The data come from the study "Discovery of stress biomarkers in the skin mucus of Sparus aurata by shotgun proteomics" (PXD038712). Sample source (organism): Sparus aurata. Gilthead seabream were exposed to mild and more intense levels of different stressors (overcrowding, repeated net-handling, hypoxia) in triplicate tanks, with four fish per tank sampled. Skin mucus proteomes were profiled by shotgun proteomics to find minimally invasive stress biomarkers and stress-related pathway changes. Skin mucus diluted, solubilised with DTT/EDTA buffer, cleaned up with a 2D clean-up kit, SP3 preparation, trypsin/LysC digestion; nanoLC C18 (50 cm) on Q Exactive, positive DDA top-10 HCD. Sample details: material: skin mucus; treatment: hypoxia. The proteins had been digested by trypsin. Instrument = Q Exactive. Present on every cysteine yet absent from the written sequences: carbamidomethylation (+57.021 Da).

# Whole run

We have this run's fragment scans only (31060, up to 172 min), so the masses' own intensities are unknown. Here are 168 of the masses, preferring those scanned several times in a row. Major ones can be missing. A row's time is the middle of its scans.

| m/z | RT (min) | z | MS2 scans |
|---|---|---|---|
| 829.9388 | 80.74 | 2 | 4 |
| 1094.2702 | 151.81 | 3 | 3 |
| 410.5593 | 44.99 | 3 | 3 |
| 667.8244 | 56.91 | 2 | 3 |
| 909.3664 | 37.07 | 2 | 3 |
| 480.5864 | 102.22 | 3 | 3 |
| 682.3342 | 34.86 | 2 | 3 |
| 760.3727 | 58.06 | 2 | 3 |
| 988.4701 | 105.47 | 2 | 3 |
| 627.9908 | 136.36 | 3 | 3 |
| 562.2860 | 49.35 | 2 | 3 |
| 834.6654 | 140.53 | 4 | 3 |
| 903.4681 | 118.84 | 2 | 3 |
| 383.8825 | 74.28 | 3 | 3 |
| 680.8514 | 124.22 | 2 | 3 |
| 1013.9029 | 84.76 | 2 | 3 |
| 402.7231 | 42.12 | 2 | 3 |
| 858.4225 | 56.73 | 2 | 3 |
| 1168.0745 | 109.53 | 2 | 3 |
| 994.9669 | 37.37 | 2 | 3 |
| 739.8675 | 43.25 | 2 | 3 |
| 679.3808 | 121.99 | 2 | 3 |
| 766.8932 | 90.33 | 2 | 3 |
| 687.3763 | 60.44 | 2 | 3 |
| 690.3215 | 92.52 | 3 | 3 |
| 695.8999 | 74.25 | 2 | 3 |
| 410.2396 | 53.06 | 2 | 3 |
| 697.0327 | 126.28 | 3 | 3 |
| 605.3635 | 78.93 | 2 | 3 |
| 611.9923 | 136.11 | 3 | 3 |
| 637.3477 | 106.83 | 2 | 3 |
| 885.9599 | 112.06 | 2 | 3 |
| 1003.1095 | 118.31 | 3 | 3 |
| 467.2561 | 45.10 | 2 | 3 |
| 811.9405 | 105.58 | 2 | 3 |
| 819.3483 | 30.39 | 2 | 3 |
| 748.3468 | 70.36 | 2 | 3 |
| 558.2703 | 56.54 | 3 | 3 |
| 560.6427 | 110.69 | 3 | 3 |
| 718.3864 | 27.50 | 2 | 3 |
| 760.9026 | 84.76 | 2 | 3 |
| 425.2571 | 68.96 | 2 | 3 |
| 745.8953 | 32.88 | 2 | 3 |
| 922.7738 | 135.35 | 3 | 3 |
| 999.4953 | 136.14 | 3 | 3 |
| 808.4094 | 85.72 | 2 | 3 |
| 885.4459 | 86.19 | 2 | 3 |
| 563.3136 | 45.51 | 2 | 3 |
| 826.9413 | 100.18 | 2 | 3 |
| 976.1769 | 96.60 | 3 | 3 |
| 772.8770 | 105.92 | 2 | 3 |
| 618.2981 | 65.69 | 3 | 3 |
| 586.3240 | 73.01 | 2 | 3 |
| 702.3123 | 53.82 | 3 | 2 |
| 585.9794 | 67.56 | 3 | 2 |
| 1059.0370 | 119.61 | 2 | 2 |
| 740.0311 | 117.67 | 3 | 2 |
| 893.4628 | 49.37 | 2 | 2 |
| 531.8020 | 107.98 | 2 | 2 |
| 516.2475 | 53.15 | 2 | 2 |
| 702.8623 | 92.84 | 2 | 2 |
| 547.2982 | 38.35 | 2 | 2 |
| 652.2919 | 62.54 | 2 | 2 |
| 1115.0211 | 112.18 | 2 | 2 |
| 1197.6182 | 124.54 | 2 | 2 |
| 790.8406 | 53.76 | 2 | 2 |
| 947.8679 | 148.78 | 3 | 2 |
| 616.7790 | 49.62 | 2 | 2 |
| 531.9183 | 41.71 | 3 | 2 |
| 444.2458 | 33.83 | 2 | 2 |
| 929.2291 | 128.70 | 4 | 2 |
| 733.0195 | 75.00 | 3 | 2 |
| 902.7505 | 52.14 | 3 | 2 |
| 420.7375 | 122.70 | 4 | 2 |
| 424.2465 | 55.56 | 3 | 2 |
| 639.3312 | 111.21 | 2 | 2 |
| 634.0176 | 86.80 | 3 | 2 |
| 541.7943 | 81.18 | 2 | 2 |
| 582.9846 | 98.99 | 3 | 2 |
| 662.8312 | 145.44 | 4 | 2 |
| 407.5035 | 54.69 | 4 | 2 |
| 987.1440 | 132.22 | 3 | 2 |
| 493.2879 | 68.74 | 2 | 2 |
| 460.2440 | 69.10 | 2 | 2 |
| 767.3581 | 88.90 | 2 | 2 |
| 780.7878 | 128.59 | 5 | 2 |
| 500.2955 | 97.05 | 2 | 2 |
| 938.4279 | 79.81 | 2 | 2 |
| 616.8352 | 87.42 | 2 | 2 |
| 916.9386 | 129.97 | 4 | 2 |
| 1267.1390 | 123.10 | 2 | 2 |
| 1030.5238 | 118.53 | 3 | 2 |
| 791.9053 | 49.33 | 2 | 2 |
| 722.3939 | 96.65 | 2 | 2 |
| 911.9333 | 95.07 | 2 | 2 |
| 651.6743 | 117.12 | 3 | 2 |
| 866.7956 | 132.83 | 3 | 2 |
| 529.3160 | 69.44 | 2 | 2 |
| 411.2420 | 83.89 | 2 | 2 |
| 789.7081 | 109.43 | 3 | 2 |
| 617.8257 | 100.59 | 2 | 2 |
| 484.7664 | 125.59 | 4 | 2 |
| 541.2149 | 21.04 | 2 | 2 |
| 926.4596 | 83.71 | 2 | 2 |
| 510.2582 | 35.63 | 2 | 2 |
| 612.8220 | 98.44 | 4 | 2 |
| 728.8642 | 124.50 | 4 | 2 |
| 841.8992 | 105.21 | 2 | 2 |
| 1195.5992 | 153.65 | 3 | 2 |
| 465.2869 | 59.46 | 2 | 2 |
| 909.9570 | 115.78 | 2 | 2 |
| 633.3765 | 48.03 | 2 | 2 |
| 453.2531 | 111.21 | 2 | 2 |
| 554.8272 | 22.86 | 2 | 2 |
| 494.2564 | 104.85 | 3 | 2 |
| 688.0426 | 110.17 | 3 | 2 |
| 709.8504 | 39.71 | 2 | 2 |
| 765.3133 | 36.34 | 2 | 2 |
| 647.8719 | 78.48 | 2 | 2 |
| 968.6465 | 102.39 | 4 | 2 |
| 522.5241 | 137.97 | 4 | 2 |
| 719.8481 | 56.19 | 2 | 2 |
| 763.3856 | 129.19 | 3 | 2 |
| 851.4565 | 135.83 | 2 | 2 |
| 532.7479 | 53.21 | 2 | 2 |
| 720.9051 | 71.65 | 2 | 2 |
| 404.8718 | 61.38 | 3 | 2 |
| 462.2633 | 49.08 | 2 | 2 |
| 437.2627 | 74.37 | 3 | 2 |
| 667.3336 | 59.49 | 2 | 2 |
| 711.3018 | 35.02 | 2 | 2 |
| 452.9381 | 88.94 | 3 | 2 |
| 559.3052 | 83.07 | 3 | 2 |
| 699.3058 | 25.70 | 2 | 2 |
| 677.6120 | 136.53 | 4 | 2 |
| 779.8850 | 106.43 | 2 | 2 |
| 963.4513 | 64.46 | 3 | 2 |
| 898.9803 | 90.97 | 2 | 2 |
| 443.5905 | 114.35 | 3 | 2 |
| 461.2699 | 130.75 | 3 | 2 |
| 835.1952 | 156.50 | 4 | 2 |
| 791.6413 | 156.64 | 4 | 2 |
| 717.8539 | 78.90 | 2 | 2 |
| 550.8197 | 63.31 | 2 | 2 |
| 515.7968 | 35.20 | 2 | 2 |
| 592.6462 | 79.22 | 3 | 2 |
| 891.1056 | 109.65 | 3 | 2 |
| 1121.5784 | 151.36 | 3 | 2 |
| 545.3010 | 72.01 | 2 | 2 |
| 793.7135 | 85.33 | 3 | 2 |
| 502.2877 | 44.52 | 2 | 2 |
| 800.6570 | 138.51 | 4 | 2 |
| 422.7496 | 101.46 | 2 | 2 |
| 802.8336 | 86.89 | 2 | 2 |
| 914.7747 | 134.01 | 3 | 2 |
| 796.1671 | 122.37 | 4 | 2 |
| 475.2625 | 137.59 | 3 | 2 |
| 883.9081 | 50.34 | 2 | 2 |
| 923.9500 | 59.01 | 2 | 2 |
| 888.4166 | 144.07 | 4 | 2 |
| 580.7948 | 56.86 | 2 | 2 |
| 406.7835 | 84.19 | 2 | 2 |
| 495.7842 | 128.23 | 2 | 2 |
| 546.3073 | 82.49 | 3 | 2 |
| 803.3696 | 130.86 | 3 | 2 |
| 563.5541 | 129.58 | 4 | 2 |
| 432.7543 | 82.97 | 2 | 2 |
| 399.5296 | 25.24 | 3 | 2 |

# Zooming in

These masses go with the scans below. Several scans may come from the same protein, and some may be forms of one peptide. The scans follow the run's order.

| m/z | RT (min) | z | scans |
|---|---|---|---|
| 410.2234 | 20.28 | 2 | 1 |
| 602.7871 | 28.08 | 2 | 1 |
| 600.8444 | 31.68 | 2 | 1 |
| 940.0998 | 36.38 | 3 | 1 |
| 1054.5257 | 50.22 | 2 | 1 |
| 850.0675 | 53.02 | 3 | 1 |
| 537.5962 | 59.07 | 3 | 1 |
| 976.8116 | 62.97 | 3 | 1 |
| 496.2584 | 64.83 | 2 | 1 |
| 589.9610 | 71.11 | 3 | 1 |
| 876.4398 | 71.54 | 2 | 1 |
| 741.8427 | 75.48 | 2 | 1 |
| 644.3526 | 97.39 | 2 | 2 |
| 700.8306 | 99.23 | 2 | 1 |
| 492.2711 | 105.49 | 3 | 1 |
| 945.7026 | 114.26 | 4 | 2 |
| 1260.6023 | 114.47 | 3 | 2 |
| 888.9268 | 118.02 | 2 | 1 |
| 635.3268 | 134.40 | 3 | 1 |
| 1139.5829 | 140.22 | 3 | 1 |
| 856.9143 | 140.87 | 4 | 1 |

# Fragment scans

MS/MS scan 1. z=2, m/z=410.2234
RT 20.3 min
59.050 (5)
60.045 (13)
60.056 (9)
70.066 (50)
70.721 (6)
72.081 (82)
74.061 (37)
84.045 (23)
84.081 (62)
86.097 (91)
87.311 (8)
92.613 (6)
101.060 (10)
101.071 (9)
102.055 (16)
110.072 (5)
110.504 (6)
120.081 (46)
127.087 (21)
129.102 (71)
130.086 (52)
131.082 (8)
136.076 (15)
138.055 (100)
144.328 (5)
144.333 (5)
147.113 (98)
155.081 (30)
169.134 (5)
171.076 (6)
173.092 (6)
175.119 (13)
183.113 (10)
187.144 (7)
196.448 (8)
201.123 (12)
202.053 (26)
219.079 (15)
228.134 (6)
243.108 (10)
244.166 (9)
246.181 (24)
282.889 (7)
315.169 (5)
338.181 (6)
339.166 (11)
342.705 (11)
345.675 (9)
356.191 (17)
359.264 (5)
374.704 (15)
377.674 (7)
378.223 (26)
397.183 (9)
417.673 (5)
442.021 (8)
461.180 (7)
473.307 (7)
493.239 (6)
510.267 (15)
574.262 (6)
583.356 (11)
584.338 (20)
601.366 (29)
Interpretation: AM[Oxidation]QNLVK, very high
Source protein: Charged multivesicular body protein 3 (CHMP3, A0A671WB25)
Explained peaks: 147.11 is y1, 86.10 is imm. L/I, 72.08 is imm. V, 129.10 is y1-H2O, 84.08 is imm. K-NH3, 130.09 is y1-NH3, 155.08 is b2-CH4SO, 601.37 is y5, 378.22 is precursor-CH4SO²⁺, 246.18 is y2, 84.05 is imm. Q-NH3, 584.34 is y5-NH3, 356.19 is internal QNL, 219.08 is b2, 510.27 is b5-CH4SO, 374.70 is y6²⁺, 342.71 is y6-CH4SO²⁺, 397.18 is b4-CH4SO, 101.07 is imm. Q, 473.31 is y4, 461.18 is b4, 574.26 is b5, 359.26 is y3

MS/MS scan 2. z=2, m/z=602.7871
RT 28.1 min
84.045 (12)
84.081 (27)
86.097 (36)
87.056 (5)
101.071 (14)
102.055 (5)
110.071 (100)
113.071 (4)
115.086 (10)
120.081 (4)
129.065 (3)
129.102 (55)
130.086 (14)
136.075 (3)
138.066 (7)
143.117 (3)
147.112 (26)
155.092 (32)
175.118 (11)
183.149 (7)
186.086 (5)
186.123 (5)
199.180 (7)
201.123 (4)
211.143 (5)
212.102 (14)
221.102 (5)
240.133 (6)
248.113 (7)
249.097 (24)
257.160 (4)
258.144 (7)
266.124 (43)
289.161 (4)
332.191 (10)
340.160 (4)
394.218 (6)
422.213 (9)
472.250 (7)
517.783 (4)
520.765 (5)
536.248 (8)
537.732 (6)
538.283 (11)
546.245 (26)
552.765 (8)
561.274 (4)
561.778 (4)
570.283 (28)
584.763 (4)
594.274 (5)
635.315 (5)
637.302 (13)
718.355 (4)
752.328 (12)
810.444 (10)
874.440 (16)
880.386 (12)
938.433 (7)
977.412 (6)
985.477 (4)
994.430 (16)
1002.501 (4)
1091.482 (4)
Interpretation: LPNQDSNFNR, moderate
Explained peaks: 86.10 is imm. L/I, 546.25 is y9²⁺, 994.43 is y8, 101.07 is imm. Q, 637.30 is y5, 752.33 is y6, 880.39 is y7, 84.05 is imm. Q-NH3, 175.12 is y1, 183.15 is a2, 977.41 is y8-NH3, 537.73 is y9-NH3²⁺, 87.06 is imm. N, 211.14 is b2, 594.27 is precursor-NH3²⁺, 1091.48 is y9, 340.16 is internal PNQ, 120.08 is imm. F, 289.16 is y2

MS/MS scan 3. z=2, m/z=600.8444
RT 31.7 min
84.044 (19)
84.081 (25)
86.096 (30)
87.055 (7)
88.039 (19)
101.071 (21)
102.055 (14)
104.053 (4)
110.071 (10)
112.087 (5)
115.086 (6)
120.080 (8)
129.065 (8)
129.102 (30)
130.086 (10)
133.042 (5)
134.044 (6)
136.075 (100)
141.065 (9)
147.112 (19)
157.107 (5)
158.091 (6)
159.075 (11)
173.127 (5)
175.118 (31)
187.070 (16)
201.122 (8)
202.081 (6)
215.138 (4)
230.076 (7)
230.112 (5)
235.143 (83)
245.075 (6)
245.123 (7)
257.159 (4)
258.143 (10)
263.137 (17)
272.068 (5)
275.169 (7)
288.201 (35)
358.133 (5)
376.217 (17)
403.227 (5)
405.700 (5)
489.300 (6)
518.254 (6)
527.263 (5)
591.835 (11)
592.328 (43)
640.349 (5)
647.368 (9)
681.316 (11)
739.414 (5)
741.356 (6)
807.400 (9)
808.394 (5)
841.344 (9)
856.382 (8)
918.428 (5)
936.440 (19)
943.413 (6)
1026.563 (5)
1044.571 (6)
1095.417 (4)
Interpretation: RGNAQIVSLSR, very high
Source protein: Metalloendopeptidase (LOC115580129, A0A671UL10)
Explained peaks: 592.33 is precursor-NH3²⁺, 175.12 is y1, 86.10 is imm. L/I, 101.07 is imm. Q, 84.04 is imm. Q-NH3, 591.84 is precursor-H2O²⁺, 245.12 is y2-NH3, 87.06 is imm. N, 1044.57 is y10, 158.09 is y1-NH3, 112.09 is imm. R-NH3, 157.11 is y1-H2O, 640.35 is b6, 1026.56 is b10, 527.26 is b5, 739.41 is b7
Further peaks fit a co-eluting peptide: YVECSALTQK (2+, m/z 599.79): 147.11 is y1, 263.14 is b2, 275.17 is y2, 376.22 is y3, 489.30 is y4, 647.37 is y6, 807.40 is y7, 936.44 is y8

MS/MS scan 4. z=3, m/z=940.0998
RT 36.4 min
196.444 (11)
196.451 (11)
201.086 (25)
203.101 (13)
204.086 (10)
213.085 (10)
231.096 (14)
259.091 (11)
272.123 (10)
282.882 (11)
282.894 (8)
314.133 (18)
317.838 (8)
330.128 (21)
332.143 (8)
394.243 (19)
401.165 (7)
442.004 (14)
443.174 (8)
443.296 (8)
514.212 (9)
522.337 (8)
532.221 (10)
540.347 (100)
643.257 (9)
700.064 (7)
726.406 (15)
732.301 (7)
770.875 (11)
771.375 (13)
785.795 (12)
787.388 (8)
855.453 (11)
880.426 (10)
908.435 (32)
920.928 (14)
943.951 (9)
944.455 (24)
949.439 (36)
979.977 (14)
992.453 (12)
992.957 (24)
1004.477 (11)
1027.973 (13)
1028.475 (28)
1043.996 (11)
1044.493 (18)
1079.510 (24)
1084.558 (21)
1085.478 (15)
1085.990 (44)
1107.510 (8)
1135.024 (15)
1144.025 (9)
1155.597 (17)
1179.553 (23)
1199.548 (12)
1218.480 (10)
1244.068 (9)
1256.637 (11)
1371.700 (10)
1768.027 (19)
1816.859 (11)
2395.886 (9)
Interpretation: TTEEAEAEAAGGETTNTATQEGEPPAKK, very high
Source protein: Peptidyl-prolyl cis-trans isomerase E (PPIE, A0A671WE47)
Explained peaks: 540.35 is y5, 908.44 is y18²⁺, 201.09 is internal EA, 1079.51 is y22²⁺, 1179.55 is y24²⁺, 1084.56 is y10, 330.13 is internal EEA, 394.24 is internal PPAK, 1044.49 is y21²⁺ M+1, 314.13 is b3-H2O, 1155.60 is y11, 1135.02 is y23-H2O²⁺, 726.41 is y7, 231.10 is internal TE, 203.10 is b2, 855.45 is y8, 1044.00 is y21²⁺, 1256.64 is y12, 259.09 is internal EE, 272.12 is internal AEA, 532.22 is b5, 213.09 is internal TE-H2O, 643.26 is b6-H2O, 1144.03 is y23²⁺, 514.21 is b5-H2O, 1244.07 is y25²⁺, 943.95 is y19²⁺, 443.17 is b4-H2O, 443.30 is y4, 332.14 is b3, 401.17 is internal EAEA, 732.30 is b7

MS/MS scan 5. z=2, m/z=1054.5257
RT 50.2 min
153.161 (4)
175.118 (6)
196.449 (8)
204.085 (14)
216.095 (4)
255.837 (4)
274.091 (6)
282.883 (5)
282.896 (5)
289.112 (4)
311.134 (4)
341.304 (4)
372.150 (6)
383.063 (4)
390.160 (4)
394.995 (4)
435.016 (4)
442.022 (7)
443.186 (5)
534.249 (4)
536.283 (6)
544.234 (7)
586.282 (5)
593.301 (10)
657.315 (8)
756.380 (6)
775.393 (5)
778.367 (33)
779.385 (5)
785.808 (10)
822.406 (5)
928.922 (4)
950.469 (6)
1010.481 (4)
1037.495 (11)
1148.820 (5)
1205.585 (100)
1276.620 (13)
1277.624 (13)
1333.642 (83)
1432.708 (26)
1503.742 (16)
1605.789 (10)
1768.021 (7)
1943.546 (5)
Interpretation: LTSSNTAVGAPASGAASAGPYTR picked at isotope +1, very high
Source protein: a variant or close relative of Chitotriosidase-1 (LOC115583589, A0A671V7Y3)
Explained peaks: 1205.59 is y13, 1333.64 is y15, 1432.71 is y16, 1503.74 is y17, 1276.62 is y14, 1277.62 is y14 M+1, 1037.50 is y11, 593.30 is y5, 657.32 is b7-H2O, 950.47 is y10, 536.28 is y4, 175.12 is y1, 756.38 is b8-H2O, 822.41 is y8, 586.28 is b6-H2O, 289.11 is internal SSN, 390.16 is internal TSSN, 216.10 is internal NT

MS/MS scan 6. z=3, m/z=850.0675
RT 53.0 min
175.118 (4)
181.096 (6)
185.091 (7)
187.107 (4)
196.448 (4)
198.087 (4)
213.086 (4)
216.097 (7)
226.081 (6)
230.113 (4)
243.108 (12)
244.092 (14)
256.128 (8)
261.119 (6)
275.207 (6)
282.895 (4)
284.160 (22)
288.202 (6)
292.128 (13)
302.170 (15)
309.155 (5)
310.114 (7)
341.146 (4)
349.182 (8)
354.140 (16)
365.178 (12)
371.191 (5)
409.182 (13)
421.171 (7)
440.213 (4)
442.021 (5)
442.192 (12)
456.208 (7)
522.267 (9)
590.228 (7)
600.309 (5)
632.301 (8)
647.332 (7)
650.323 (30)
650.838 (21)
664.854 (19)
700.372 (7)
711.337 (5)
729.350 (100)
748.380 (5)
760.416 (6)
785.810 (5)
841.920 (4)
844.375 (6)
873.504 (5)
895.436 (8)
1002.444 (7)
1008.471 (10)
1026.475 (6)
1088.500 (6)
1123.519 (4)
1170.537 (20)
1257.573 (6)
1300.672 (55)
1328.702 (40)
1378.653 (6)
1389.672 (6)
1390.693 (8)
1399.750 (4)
Interpretation: DGHVLQPSSSPSVSPASADPPADSSR, very high
Source protein: Ataxin 2-like (atxn2l, A0A671VTM2)
Explained peaks: 729.35 is y7, 650.32 is b6, 284.16 is internal PSV, 1170.54 is y12, 409.18 is b4, 442.19 is internal PASAD, 365.18 is y7²⁺, 1008.47 is b10, 522.27 is b5, 349.18 is y3, 632.30 is y6, 256.13 is internal SPA, 310.11 is b3, 456.21 is internal PSSSP, 1002.44 is y10, 1378.65 is b14, 844.38 is y8, 1257.57 is y13, 1088.50 is b11-NH3, 371.19 is internal SPSV, 711.34 is y7-H2O, 230.11 is internal ASA, 175.12 is y1

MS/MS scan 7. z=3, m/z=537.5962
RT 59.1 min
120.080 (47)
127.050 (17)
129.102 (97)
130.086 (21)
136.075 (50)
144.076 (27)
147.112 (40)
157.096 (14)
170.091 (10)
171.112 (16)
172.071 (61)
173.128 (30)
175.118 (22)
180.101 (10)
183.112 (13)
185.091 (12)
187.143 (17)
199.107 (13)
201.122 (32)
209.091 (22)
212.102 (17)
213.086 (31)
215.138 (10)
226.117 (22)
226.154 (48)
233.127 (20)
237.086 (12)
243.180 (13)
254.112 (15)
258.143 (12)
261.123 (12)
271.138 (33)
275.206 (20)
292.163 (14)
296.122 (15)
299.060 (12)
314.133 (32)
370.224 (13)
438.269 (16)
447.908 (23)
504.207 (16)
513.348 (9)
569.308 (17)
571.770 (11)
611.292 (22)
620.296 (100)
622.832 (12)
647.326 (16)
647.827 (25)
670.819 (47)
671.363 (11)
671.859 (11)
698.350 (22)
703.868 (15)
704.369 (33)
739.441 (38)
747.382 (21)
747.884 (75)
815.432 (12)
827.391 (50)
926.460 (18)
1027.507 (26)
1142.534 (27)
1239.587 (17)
Interpretation: NGVTPDTVEEMYKK, moderate; else NGVTPDSIEEMYKK, very low
More than one peptide fits the precursor and some of the fragments.
Source protein: Large ribosomal subunit protein uL18 (RPL5, A0A671XQT6), if the peptide is right
Explained peaks for the leading candidate: 620.30 is y10²⁺, 129.10 is y1-H2O, 172.07 is b2, 827.39 is y6, 136.08 is imm. Y, 670.82 is y11²⁺, 147.11 is y1, 271.14 is b3, 314.13 is internal TPD, 1142.53 is y9, 144.08 is a2, 1027.51 is y8, 611.29 is y10-H2O²⁺, 698.35 is y5, 130.09 is y1-NH3, 275.21 is y2, 926.46 is y7, 1239.59 is y10, 569.31 is y4, 438.27 is y3, 254.11 is b3-NH3, 296.12 is internal TPD-H2O, 258.14 is internal GVT, 571.77 is y9²⁺

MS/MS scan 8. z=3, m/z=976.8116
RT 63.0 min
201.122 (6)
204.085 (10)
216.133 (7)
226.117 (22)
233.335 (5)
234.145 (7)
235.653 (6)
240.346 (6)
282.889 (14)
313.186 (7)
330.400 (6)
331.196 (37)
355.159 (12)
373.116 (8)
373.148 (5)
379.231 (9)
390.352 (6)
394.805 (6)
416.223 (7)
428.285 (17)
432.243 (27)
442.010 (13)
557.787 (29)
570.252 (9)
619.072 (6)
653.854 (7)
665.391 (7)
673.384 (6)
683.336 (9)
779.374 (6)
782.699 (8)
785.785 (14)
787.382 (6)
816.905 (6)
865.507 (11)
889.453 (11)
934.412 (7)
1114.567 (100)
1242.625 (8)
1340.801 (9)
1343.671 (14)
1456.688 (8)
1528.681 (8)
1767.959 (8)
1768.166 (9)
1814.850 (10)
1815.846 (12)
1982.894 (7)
Interpretation: ASKPPALSLSESQCETQPQESGAITPSK, high
Source protein: Probable serine/threonine-protein kinase kinX (zgc:66433, A0A671Y4C1)
Explained peaks: 1114.57 is y11, 331.20 is y3, 557.79 is y11²⁺, 432.24 is y4, 226.12 is internal QP, 1343.67 is y13, 355.16 is internal PQE, 1815.85 is b17 M+1, 889.45 is y9, 865.51 is b9, 1814.85 is b17, 379.23 is internal PPAL, 570.25 is internal PQESGA, 1242.63 is y12, 1456.69 is b14, 313.19 is y3-H2O, 665.39 is b7, 216.13 is y2-H2O, 234.15 is y2, 201.12 is internal LS, 673.38 is y7

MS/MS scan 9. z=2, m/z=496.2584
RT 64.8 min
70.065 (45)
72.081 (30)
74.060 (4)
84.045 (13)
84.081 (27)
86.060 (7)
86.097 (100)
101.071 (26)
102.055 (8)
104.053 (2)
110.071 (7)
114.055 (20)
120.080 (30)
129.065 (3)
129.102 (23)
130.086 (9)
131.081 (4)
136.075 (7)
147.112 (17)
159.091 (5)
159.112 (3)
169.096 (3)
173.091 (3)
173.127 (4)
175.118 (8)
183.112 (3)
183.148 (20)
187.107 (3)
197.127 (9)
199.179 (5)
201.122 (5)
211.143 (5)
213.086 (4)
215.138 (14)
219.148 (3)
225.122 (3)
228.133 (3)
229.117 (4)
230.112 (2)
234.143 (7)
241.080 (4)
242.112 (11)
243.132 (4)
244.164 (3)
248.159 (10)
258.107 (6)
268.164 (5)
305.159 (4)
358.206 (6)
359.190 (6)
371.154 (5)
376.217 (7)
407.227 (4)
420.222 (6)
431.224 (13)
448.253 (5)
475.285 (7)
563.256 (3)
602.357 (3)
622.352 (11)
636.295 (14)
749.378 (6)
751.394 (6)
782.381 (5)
Interpretation: ELISEWSK, very high
Source protein: Charged multivesicular body protein 3 (CHMP3, A0A671WB25)
Explained peaks: 86.10 is imm. L/I, 84.08 is imm. K-NH3, 129.10 is y1-H2O, 147.11 is y1, 215.14 is a2, 636.30 is y5, 84.05 is imm. E-H2O, 130.09 is y1-NH3, 102.06 is a1, 234.14 is y2, 420.22 is y3, 749.38 is y6, 159.09 is imm. W, 243.13 is b2, 225.12 is b2-H2O

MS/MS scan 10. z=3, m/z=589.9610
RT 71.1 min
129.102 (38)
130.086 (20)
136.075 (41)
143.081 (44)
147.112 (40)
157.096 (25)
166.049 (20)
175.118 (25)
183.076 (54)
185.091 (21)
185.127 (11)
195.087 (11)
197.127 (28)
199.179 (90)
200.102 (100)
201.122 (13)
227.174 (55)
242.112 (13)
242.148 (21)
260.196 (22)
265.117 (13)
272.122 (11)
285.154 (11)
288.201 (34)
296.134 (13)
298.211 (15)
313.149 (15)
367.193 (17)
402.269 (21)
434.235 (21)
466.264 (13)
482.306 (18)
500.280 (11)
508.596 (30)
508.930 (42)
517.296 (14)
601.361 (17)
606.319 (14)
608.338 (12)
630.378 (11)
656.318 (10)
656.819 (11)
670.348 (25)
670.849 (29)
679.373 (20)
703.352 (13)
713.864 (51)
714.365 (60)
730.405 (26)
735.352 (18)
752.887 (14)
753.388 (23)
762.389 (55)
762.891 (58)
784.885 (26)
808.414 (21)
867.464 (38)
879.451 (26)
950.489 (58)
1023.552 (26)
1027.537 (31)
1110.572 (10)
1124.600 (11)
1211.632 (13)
Interpretation: AQVTGHM[Oxidation]GPDQLDAALK, very high
Source protein: Malate dehydrogenase (MDH2, A0A671X6Z0)
Explained peaks: 200.10 is b2, 183.08 is b2-NH3, 147.11 is y1, 129.10 is y1-H2O, 1027.54 is y10, 784.89 is y15²⁺, 753.39 is y15-CH4SO²⁺ M+1, 260.20 is y2, 402.27 is y4, 130.09 is y1-NH3, 735.35 is y14²⁺, 517.30 is y5, 752.89 is y15-CH4SO²⁺, 703.35 is y14-CH4SO²⁺, 296.13 is internal TGH, 656.82 is y12²⁺ M+1, 630.38 is y6, 656.32 is y12²⁺, 1110.57 is y11-CH4SO

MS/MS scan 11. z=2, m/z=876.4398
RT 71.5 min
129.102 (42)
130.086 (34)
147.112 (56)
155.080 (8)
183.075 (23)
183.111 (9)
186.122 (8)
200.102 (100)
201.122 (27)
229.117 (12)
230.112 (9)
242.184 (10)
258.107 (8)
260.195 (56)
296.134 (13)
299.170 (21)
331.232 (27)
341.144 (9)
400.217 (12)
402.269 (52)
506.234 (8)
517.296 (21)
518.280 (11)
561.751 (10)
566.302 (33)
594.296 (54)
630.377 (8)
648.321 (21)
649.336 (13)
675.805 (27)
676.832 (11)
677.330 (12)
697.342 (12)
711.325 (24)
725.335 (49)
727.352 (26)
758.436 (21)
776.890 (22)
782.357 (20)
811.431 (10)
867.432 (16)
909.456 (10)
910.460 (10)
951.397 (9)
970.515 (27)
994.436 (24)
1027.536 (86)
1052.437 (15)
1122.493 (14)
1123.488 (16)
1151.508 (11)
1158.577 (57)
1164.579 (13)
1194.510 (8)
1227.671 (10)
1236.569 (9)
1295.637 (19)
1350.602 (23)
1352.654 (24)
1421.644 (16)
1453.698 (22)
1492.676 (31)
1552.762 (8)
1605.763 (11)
Relative to scan 10, the neutral mass is about 16.00 Da lighter. Shared peaks include scan 10's b2, y1, y2, y4, y5, y6 and y10. Moved by the same mass, divided by the ion's charge: scan 10's y12²⁺ to 648.32, y14²⁺ to 727.35, y15²⁺ to 776.89.
Interpretation: AQVTGHMGPDQLDAALK, very high
Source protein: Malate dehydrogenase (MDH2, A0A671X6Z0)
Explained peaks: 200.10 is b2, 1027.54 is y10, 1158.58 is y11, 147.11 is y1, 260.20 is y2, 594.30 is b6, 402.27 is y4, 725.34 is b7, 129.10 is y1-H2O, 130.09 is y1-NH3, 566.30 is a6, 1492.68 is b15, 970.52 is y9, 201.12 is internal VT, 675.81 is b13²⁺, 331.23 is y3, 727.35 is y14²⁺, 994.44 is b10, 1352.65 is y13, 711.33 is b14²⁺, 183.08 is b2-NH3, 1350.60 is b13, 776.89 is y15²⁺, 1453.70 is y14, 517.30 is y5, 299.17 is b3, 648.32 is y12²⁺, 758.44 is y7, 782.36 is b8, 1295.64 is y12, 867.43 is precursor-H2O²⁺, 1421.64 is b14, 1123.49 is b11 M+1, 1122.49 is b11, 296.13 is internal TGH, 400.22 is b4, 229.12 is internal LD, 677.33 is y13²⁺ M+1, 697.34 is a7, 1605.76 is b16, 676.83 is y13²⁺, 242.18 is y2-H2O, 561.75 is b11²⁺, 341.14 is internal PDQ, 183.11 is internal VT-H2O, 630.38 is y6, 258.11 is internal DAA, 155.08 is internal GP, 1552.76 is y15

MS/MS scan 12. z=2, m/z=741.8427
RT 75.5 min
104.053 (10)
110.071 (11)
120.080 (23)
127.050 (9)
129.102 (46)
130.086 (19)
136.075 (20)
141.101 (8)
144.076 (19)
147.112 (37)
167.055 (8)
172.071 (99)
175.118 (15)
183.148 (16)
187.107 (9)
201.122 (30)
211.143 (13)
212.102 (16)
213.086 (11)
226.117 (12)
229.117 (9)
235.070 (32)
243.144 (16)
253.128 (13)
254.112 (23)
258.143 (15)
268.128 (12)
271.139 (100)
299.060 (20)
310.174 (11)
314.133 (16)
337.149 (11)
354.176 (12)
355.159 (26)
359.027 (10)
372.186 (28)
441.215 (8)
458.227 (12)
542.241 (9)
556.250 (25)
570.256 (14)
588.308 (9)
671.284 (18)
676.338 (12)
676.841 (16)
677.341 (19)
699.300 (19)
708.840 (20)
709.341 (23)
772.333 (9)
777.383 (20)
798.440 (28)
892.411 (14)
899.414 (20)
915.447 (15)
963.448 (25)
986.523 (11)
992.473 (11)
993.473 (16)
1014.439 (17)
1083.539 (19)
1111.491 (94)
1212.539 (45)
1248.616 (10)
Interpretation: NGVTPDSIEEMYK, moderate; else NGVTPDTVEEMYK, very low
More than one peptide fits the precursor and some of the fragments.
Source protein: Large ribosomal subunit protein uL18 (RPL5, A0A671V307), if the peptide is right
Explained peaks for the leading candidate: 271.14 is b3, 172.07 is b2, 1111.49 is y9, 129.10 is y1-H2O, 1212.54 is y10, 147.11 is y1, 201.12 is internal VT, 372.19 is b4, 355.16 is b4-NH3, 556.25 is y9²⁺, 254.11 is b3-NH3, 899.41 is y7, 136.08 is imm. Y, 699.30 is y5, 144.08 is a2, 130.09 is y1-NH3, 671.28 is internal PDSIEE, 1014.44 is y8, 314.13 is internal TPD, 243.14 is a3, 258.14 is internal GVT, 570.26 is y4, 253.13 is b3-H2O, 354.18 is b4-H2O, 213.09 is internal PD, 310.17 is y2, 104.05 is imm. M, 542.24 is internal PDSIE, 441.22 is y3

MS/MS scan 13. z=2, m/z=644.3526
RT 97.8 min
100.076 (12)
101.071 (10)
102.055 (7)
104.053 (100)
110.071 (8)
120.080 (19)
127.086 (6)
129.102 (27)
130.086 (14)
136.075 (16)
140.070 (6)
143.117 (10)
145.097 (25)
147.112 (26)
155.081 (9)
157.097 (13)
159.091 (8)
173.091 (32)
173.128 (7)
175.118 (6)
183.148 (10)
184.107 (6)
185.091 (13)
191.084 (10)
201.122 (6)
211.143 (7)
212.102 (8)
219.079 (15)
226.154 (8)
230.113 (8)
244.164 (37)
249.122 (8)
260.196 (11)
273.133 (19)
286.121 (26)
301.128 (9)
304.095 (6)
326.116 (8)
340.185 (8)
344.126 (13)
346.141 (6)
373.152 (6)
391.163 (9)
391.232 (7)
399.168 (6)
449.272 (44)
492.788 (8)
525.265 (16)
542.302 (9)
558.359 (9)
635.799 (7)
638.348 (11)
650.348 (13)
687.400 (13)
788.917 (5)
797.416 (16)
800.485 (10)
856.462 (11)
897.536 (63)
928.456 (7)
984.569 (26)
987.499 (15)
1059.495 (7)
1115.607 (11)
Interpretation: ATMSPLENAILK, very high
Source protein: DELTA-sagatoxin-Srs1a-like (apnl, A0A671XUX8)
Explained peaks: 104.05 is imm. M, 897.54 is y8, 449.27 is y8²⁺, 173.09 is b2, 129.10 is y1-H2O, 147.11 is y1, 984.57 is y9, 286.12 is b3-H2O, 145.10 is a2, 525.27 is internal PLENA, 219.08 is internal MS, 130.09 is y1-NH3, 687.40 is y6, 157.10 is internal SP-CO, 185.09 is internal SP, 638.35 is internal PLENAI, 260.20 is y2, 1115.61 is y10, 800.49 is y7, 183.15 is internal PL-CO, 191.08 is internal MS-CO, 155.08 is b2-H2O, 391.16 is b4, 558.36 is y5, 492.79 is y9²⁺, 340.19 is internal PLE, 211.14 is internal PL, 102.06 is imm. E, 373.15 is b4-H2O

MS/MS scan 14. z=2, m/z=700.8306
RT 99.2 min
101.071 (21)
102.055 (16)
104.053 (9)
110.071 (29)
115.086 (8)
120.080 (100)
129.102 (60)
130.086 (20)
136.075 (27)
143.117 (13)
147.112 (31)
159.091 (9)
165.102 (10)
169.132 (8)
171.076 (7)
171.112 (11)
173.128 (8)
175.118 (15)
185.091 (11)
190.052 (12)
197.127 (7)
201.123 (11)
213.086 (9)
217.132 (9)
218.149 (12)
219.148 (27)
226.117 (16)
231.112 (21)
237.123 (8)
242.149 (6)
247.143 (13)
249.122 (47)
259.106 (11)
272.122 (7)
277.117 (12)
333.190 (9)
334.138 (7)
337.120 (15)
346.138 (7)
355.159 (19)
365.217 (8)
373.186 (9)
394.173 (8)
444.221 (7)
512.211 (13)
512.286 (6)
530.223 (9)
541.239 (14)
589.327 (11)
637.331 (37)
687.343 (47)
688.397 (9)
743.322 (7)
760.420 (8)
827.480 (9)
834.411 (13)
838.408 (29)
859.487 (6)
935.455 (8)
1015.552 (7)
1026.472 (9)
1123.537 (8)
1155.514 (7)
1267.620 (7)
Interpretation: no peptide assigned

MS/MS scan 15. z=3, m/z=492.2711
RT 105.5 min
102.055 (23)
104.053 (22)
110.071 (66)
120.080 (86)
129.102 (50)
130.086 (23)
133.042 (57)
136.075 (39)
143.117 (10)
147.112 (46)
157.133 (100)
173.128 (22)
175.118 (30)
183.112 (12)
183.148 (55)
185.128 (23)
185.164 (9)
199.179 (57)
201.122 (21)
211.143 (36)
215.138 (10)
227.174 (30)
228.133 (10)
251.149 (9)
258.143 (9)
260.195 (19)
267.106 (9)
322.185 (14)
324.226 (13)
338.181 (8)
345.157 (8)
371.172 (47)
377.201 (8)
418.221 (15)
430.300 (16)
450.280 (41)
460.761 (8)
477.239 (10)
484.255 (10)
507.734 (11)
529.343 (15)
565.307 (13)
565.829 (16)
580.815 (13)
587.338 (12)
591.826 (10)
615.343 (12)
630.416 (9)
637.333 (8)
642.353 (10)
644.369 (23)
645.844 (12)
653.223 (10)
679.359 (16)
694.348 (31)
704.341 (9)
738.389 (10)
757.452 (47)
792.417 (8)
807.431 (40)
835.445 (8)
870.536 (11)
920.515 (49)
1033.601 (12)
Interpretation: AICPILLEDFRK, high
Source protein: Integrator complex subunit 11 (INTS11, A0A671THM5)
Explained peaks: 157.13 is a2, 120.08 is imm. F, 133.04 is imm. C(cam), 129.10 is y1-H2O, 920.52 is y7, 371.17 is internal ICP, 147.11 is y1, 450.28 is y3, 807.43 is y6, 694.35 is y5, 130.09 is y1-NH3, 102.06 is imm. E, 185.13 is b2, 565.83 is y9²⁺, 324.23 is internal PIL, 565.31 is y4, 1033.60 is y8, 645.84 is y10²⁺, 484.26 is internal ICPI, 345.16 is b3, 637.33 is y10-NH3²⁺, 460.76 is y7²⁺

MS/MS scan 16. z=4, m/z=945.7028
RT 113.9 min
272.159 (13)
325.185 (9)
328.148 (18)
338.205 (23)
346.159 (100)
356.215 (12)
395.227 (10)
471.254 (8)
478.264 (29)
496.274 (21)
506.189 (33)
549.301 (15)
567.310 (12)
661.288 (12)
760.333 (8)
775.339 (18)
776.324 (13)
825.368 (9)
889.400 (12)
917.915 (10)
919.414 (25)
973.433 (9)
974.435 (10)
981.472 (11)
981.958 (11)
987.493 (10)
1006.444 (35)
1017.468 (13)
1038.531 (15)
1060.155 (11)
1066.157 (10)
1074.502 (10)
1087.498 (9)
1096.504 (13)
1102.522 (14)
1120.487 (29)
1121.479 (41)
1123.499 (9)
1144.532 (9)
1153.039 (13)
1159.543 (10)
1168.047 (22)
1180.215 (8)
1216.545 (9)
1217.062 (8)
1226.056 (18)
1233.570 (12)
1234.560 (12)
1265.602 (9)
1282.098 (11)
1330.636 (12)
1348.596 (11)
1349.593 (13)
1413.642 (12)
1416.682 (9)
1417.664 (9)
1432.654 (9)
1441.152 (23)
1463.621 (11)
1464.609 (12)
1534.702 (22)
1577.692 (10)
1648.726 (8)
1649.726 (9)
Interpretation: EILGTAQSVGCTIDGRPPHDVIDDINSGKVECPTE, high
Source protein: Large ribosomal subunit protein uL11 (RPL12, A0A671X112)
Explained peaks: 346.16 is y3, 1006.44 is y9, 506.19 is y4, 1120.49 is y10, 919.41 is y8, 1441.15 is y26²⁺, 338.21 is b3-H2O, 1168.05 is y21²⁺, 496.27 is b5-H2O, 328.15 is y3-H2O, 272.16 is internal LGT, 1349.59 is y12 M+1, 1330.64 is b25²⁺, 1233.57 is y11, 567.31 is b6-H2O, 356.22 is b3, 1348.60 is y12, 1463.62 is y13, 1282.10 is y23²⁺, 395.23 is b4-H2O, 1216.55 is y11-NH3

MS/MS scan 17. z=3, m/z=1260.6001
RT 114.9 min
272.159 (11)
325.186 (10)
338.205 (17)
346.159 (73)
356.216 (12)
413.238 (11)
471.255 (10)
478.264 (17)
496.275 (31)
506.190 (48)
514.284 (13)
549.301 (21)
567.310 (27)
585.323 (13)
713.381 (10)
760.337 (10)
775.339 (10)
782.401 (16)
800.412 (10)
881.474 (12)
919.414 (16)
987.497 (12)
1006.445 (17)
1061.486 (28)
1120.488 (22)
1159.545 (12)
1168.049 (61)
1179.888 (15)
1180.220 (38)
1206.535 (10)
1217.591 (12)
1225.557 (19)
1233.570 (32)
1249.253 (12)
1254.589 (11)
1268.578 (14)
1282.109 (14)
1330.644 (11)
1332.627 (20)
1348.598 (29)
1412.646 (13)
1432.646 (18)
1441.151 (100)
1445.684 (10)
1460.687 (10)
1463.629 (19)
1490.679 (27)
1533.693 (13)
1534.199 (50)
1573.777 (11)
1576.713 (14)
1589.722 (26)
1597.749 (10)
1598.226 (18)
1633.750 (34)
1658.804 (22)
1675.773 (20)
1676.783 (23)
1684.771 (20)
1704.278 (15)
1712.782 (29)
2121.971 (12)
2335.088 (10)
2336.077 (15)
Same neutral mass as scan 16, at another charge. Recurring here: scan 16's y9, y10, y11, y12, y13, y21²⁺, y23²⁺ and y26²⁺.
Interpretation: EILGTAQSVGCTIDGRPPHDVIDDINSGKVECPTE, very high
Source protein: Large ribosomal subunit protein uL11 (RPL12, A0A671X112)
Explained peaks: 1441.15 is y26²⁺, 346.16 is y3, 1168.05 is y21²⁺, 1534.20 is y28²⁺, 506.19 is y4, 1180.22 is y33³⁺ M+1, 1633.75 is y30²⁺, 1233.57 is y11, 496.28 is b5-H2O, 1348.60 is y12, 1712.78 is y32²⁺, 1061.49 is y19²⁺, 567.31 is b6-H2O, 1490.68 is y27²⁺, 1589.72 is y29-NH3²⁺, 1676.78 is y15 M+1, 1658.80 is b16, 1120.49 is y10, 1332.63 is y24²⁺, 1675.77 is y15, 1463.63 is y13, 1225.56 is y22²⁺, 1432.65 is y26-NH3²⁺, 1598.23 is y29²⁺, 338.21 is b3-H2O, 1006.45 is y9, 919.41 is y8, 782.40 is b8-H2O, 1179.89 is y33³⁺, 2336.08 is y21 M+1, 1704.28 is y32-NH3²⁺, 1576.71 is y14, 1282.11 is y23²⁺, 514.28 is b5, 585.32 is b6, 1412.65 is y25²⁺, 2121.97 is y19, 881.47 is b9-H2O, 356.22 is b3, 1159.55 is y21-NH3²⁺, 1254.59 is precursor-H2O³⁺, 272.16 is internal LGT, 413.24 is b4, 800.41 is b8, 713.38 is b7, 1445.68 is b14, 2335.09 is y21

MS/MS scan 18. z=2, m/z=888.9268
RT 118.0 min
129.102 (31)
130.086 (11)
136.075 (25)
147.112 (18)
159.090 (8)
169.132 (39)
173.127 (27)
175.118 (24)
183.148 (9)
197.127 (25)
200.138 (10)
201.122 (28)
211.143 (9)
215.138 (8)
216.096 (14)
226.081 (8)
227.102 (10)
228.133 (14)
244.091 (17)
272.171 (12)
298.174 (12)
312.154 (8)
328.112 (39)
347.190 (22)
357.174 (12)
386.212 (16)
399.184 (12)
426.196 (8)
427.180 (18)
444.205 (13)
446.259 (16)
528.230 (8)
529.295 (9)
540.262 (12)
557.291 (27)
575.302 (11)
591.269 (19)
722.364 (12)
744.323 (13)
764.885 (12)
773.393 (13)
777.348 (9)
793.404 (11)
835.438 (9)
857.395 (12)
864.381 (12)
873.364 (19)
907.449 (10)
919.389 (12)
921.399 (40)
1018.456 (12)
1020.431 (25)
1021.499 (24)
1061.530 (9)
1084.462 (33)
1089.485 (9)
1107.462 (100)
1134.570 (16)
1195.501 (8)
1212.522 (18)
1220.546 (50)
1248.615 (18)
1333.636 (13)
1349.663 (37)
Interpretation: SLENLISFEENDNPR, very high
Source protein: RING-type E3 ubiquitin transferase (trim25, A0A671TF56)
Explained peaks: 1107.46 is y9, 1220.55 is y10, 201.12 is b2, 557.29 is b5, 173.13 is a2, 1020.43 is y8, 175.12 is y1, 873.36 is y7, 427.18 is b4-NH3, 386.21 is y3, 444.21 is b4, 1333.64 is y11, 744.32 is y6, 357.17 is internal LEN, 540.26 is b5-NH3, 272.17 is y2, 529.30 is a5, 312.15 is b3-H2O, 426.20 is b4-H2O

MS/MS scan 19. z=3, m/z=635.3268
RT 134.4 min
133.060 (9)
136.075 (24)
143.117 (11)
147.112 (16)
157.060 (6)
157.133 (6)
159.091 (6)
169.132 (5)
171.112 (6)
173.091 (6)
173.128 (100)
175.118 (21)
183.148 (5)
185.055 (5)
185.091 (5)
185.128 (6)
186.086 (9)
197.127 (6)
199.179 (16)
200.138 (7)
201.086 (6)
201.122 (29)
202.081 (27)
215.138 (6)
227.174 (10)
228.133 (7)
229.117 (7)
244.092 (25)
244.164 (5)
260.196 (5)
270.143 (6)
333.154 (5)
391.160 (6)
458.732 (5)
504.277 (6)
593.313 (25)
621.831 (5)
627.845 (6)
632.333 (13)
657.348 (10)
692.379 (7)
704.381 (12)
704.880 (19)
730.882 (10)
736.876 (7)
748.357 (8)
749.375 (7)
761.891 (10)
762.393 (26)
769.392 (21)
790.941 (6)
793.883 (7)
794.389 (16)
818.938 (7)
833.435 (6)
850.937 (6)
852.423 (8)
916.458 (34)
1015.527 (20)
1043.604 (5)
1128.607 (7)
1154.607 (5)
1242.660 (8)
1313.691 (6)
Interpretation: SIDQFANLVFHQTVER, very high
Source protein: U6 snRNA-associated Sm-like protein LSm1 (LSM1, A0A671VUB3)
Explained peaks: 173.13 is a2, 916.46 is y7, 201.12 is b2, 244.09 is internal DQ, 175.12 is y1, 769.39 is y6, 1015.53 is y8, 632.33 is y5, 657.35 is y11²⁺, 730.88 is y12²⁺, 186.09 is internal AN, 852.42 is y14²⁺, 1242.66 is y10, 200.14 is internal NL-CO, 1128.61 is y9, 228.13 is internal NL, 229.12 is internal ID, 1313.69 is y11, 504.28 is y4, 391.16 is internal DQF, 333.15 is internal FAN, 458.73 is y7²⁺, 621.83 is y10²⁺

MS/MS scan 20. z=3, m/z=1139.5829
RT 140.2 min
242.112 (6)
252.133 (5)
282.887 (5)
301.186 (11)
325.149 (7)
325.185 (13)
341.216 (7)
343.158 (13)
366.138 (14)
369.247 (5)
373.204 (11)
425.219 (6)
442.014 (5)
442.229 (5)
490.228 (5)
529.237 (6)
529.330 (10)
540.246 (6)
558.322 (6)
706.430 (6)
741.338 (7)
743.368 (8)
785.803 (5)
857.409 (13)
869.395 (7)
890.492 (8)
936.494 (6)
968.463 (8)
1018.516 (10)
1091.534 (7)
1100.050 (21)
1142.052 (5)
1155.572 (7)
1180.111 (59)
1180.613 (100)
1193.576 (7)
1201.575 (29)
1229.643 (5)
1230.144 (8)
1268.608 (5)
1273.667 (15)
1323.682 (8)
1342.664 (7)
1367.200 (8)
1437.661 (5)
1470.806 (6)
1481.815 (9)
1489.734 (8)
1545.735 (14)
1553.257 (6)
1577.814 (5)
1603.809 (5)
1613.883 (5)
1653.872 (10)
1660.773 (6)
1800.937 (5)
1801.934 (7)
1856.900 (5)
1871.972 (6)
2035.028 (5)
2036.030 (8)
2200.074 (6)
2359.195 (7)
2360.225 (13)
Interpretation: IVVGADESTSVPNIYAFGDIGEGRPELTPTAIK, high
Source protein: thioredoxin-disulfide reductase (NADPH) (TXNRD2, A0A671YJ14)
Explained peaks: 1180.61 is y22²⁺ M+1, 1180.11 is y22²⁺, 343.16 is internal VGAD, 325.19 is internal PNI, 1653.87 is y16, 529.33 is y5, 1481.82 is y14, 1367.20 is y26²⁺, 2036.03 is y19 M+1, 1230.14 is y23²⁺ M+1, 1323.68 is y25²⁺, 2359.20 is y22, 1801.93 is y17 M+1, 1155.57 is b12, 1871.97 is y18, 936.49 is y18²⁺, 1553.26 is y30²⁺, 369.25 is b4, 1800.94 is y17, 2035.03 is y19, 1229.64 is y23²⁺

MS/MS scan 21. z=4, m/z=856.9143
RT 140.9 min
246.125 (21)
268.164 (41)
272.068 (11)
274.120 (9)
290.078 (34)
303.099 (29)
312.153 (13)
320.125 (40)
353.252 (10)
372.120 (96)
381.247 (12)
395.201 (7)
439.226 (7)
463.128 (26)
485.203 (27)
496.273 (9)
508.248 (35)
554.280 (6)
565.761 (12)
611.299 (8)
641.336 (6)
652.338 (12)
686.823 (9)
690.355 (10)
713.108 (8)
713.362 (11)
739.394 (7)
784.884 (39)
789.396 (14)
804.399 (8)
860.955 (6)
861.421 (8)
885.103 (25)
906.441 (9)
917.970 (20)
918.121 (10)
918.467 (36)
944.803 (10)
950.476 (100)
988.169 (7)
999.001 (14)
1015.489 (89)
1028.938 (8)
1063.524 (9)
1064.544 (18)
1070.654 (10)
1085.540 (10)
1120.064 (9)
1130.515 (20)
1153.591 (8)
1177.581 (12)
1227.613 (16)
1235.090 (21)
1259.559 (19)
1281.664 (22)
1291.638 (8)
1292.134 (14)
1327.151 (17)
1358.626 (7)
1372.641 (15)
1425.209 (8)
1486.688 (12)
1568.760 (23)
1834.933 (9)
Interpretation: [Acetyl]-MECIPVAIDDLEGKKDPVLEDPEHNVYTR, very high
Source protein: 5'-AMP-activated protein kinase subunit gamma-1 (PRKAG1, A0A671TH56)
Explained peaks: 950.48 is y25³⁺, 1015.49 is y8, 268.16 is internal PVA, 784.88 is y13²⁺, 508.25 is y8²⁺, 290.08 is internal EC, 303.10 is b2, 463.13 is b3, 885.10 is y23³⁺, 1568.76 is y13, 246.13 is internal CI-CO, 1235.09 is y21²⁺, 1130.52 is y9, 1259.56 is y10, 1327.15 is y23²⁺, 1372.64 is y11, 1292.13 is y22²⁺ M+1, 999.00 is y17²⁺, 789.40 is y6, 312.15 is internal DPV, 381.25 is internal IPVA, 652.34 is y5, 565.76 is y9²⁺, 1177.58 is y20²⁺, 272.07 is internal EC-H2O, 918.12 is y24³⁺, 686.82 is y11²⁺, 496.27 is internal PVAID, 1063.52 is y18²⁺, 906.44 is y15²⁺, 274.12 is internal CI, 1120.06 is y19²⁺, 1425.21 is y25²⁺, 611.30 is internal PVAIDD, 1291.64 is y22²⁺, 861.42 is y22³⁺, 439.23 is y3, 988.17 is y26³⁺, 395.20 is y6²⁺, 554.28 is internal PVLED

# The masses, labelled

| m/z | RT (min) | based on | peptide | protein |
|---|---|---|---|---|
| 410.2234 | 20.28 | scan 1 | AM[Oxidation]QNLVK | CHMP3 |
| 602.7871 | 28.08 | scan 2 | LPNQDSNFNR (uncertain) | - |
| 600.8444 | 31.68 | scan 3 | RGNAQIVSLSR | Metalloendopeptidase (A0A671UL10) |
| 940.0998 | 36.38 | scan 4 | TTEEAEAEAAGGETTNTATQEGEPPAKK | PPIE |
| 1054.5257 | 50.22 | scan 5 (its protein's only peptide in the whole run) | LTSSNTAVGAPASGAASAGPYTR picked at isotope +1 | a variant or close relative of Chitotriosidase-1 (A0A671V7Y3) (rests on one peptide) |
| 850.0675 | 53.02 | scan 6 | DGHVLQPSSSPSVSPASADPPADSSR | atxn2l |
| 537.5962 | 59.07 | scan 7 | NGVTPDTVEEMYKK (uncertain) | RPL5, if the peptide is right |
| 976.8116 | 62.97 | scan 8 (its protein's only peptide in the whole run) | ASKPPALSLSESQCETQPQESGAITPSK | Probable serine/threonine-protein kinase kinX (A0A671Y4C1) (rests on one peptide) |
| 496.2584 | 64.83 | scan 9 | ELISEWSK | CHMP3 |
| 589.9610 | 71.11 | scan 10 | AQVTGHM[Oxidation]GPDQLDAALK | MDH2 |
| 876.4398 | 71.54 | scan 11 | AQVTGHMGPDQLDAALK | MDH2 |
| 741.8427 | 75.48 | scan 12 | NGVTPDSIEEMYK (uncertain) | RPL5, if the peptide is right |
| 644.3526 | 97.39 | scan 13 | ATMSPLENAILK | apnl |
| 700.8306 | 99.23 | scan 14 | unknown | - |
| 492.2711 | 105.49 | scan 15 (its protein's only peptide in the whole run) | AICPILLEDFRK | INTS11 (rests on one peptide) |
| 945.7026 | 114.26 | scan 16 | EILGTAQSVGCTIDGRPPHDVIDDINSGKVECPTE | RPL12 |
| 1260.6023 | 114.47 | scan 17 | EILGTAQSVGCTIDGRPPHDVIDDINSGKVECPTE | RPL12 |
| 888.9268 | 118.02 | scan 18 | SLENLISFEENDNPR | trim25 |
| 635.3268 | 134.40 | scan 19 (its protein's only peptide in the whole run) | SIDQFANLVFHQTVER | LSM1 (rests on one peptide) |
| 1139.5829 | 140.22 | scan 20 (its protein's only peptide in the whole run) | IVVGADESTSVPNIYAFGDIGEGRPELTPTAIK | TXNRD2 (rests on one peptide) |
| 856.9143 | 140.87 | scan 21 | [Acetyl]-MECIPVAIDDLEGKKDPVLEDPEHNVYTR | PRKAG1 |

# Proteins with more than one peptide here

- Scans 1 and 9: 2 peptides of Charged multivesicular body protein 3 (CHMP3, A0A671WB25). These scans cover residues 14-21 and 113-119 of its 220 residues.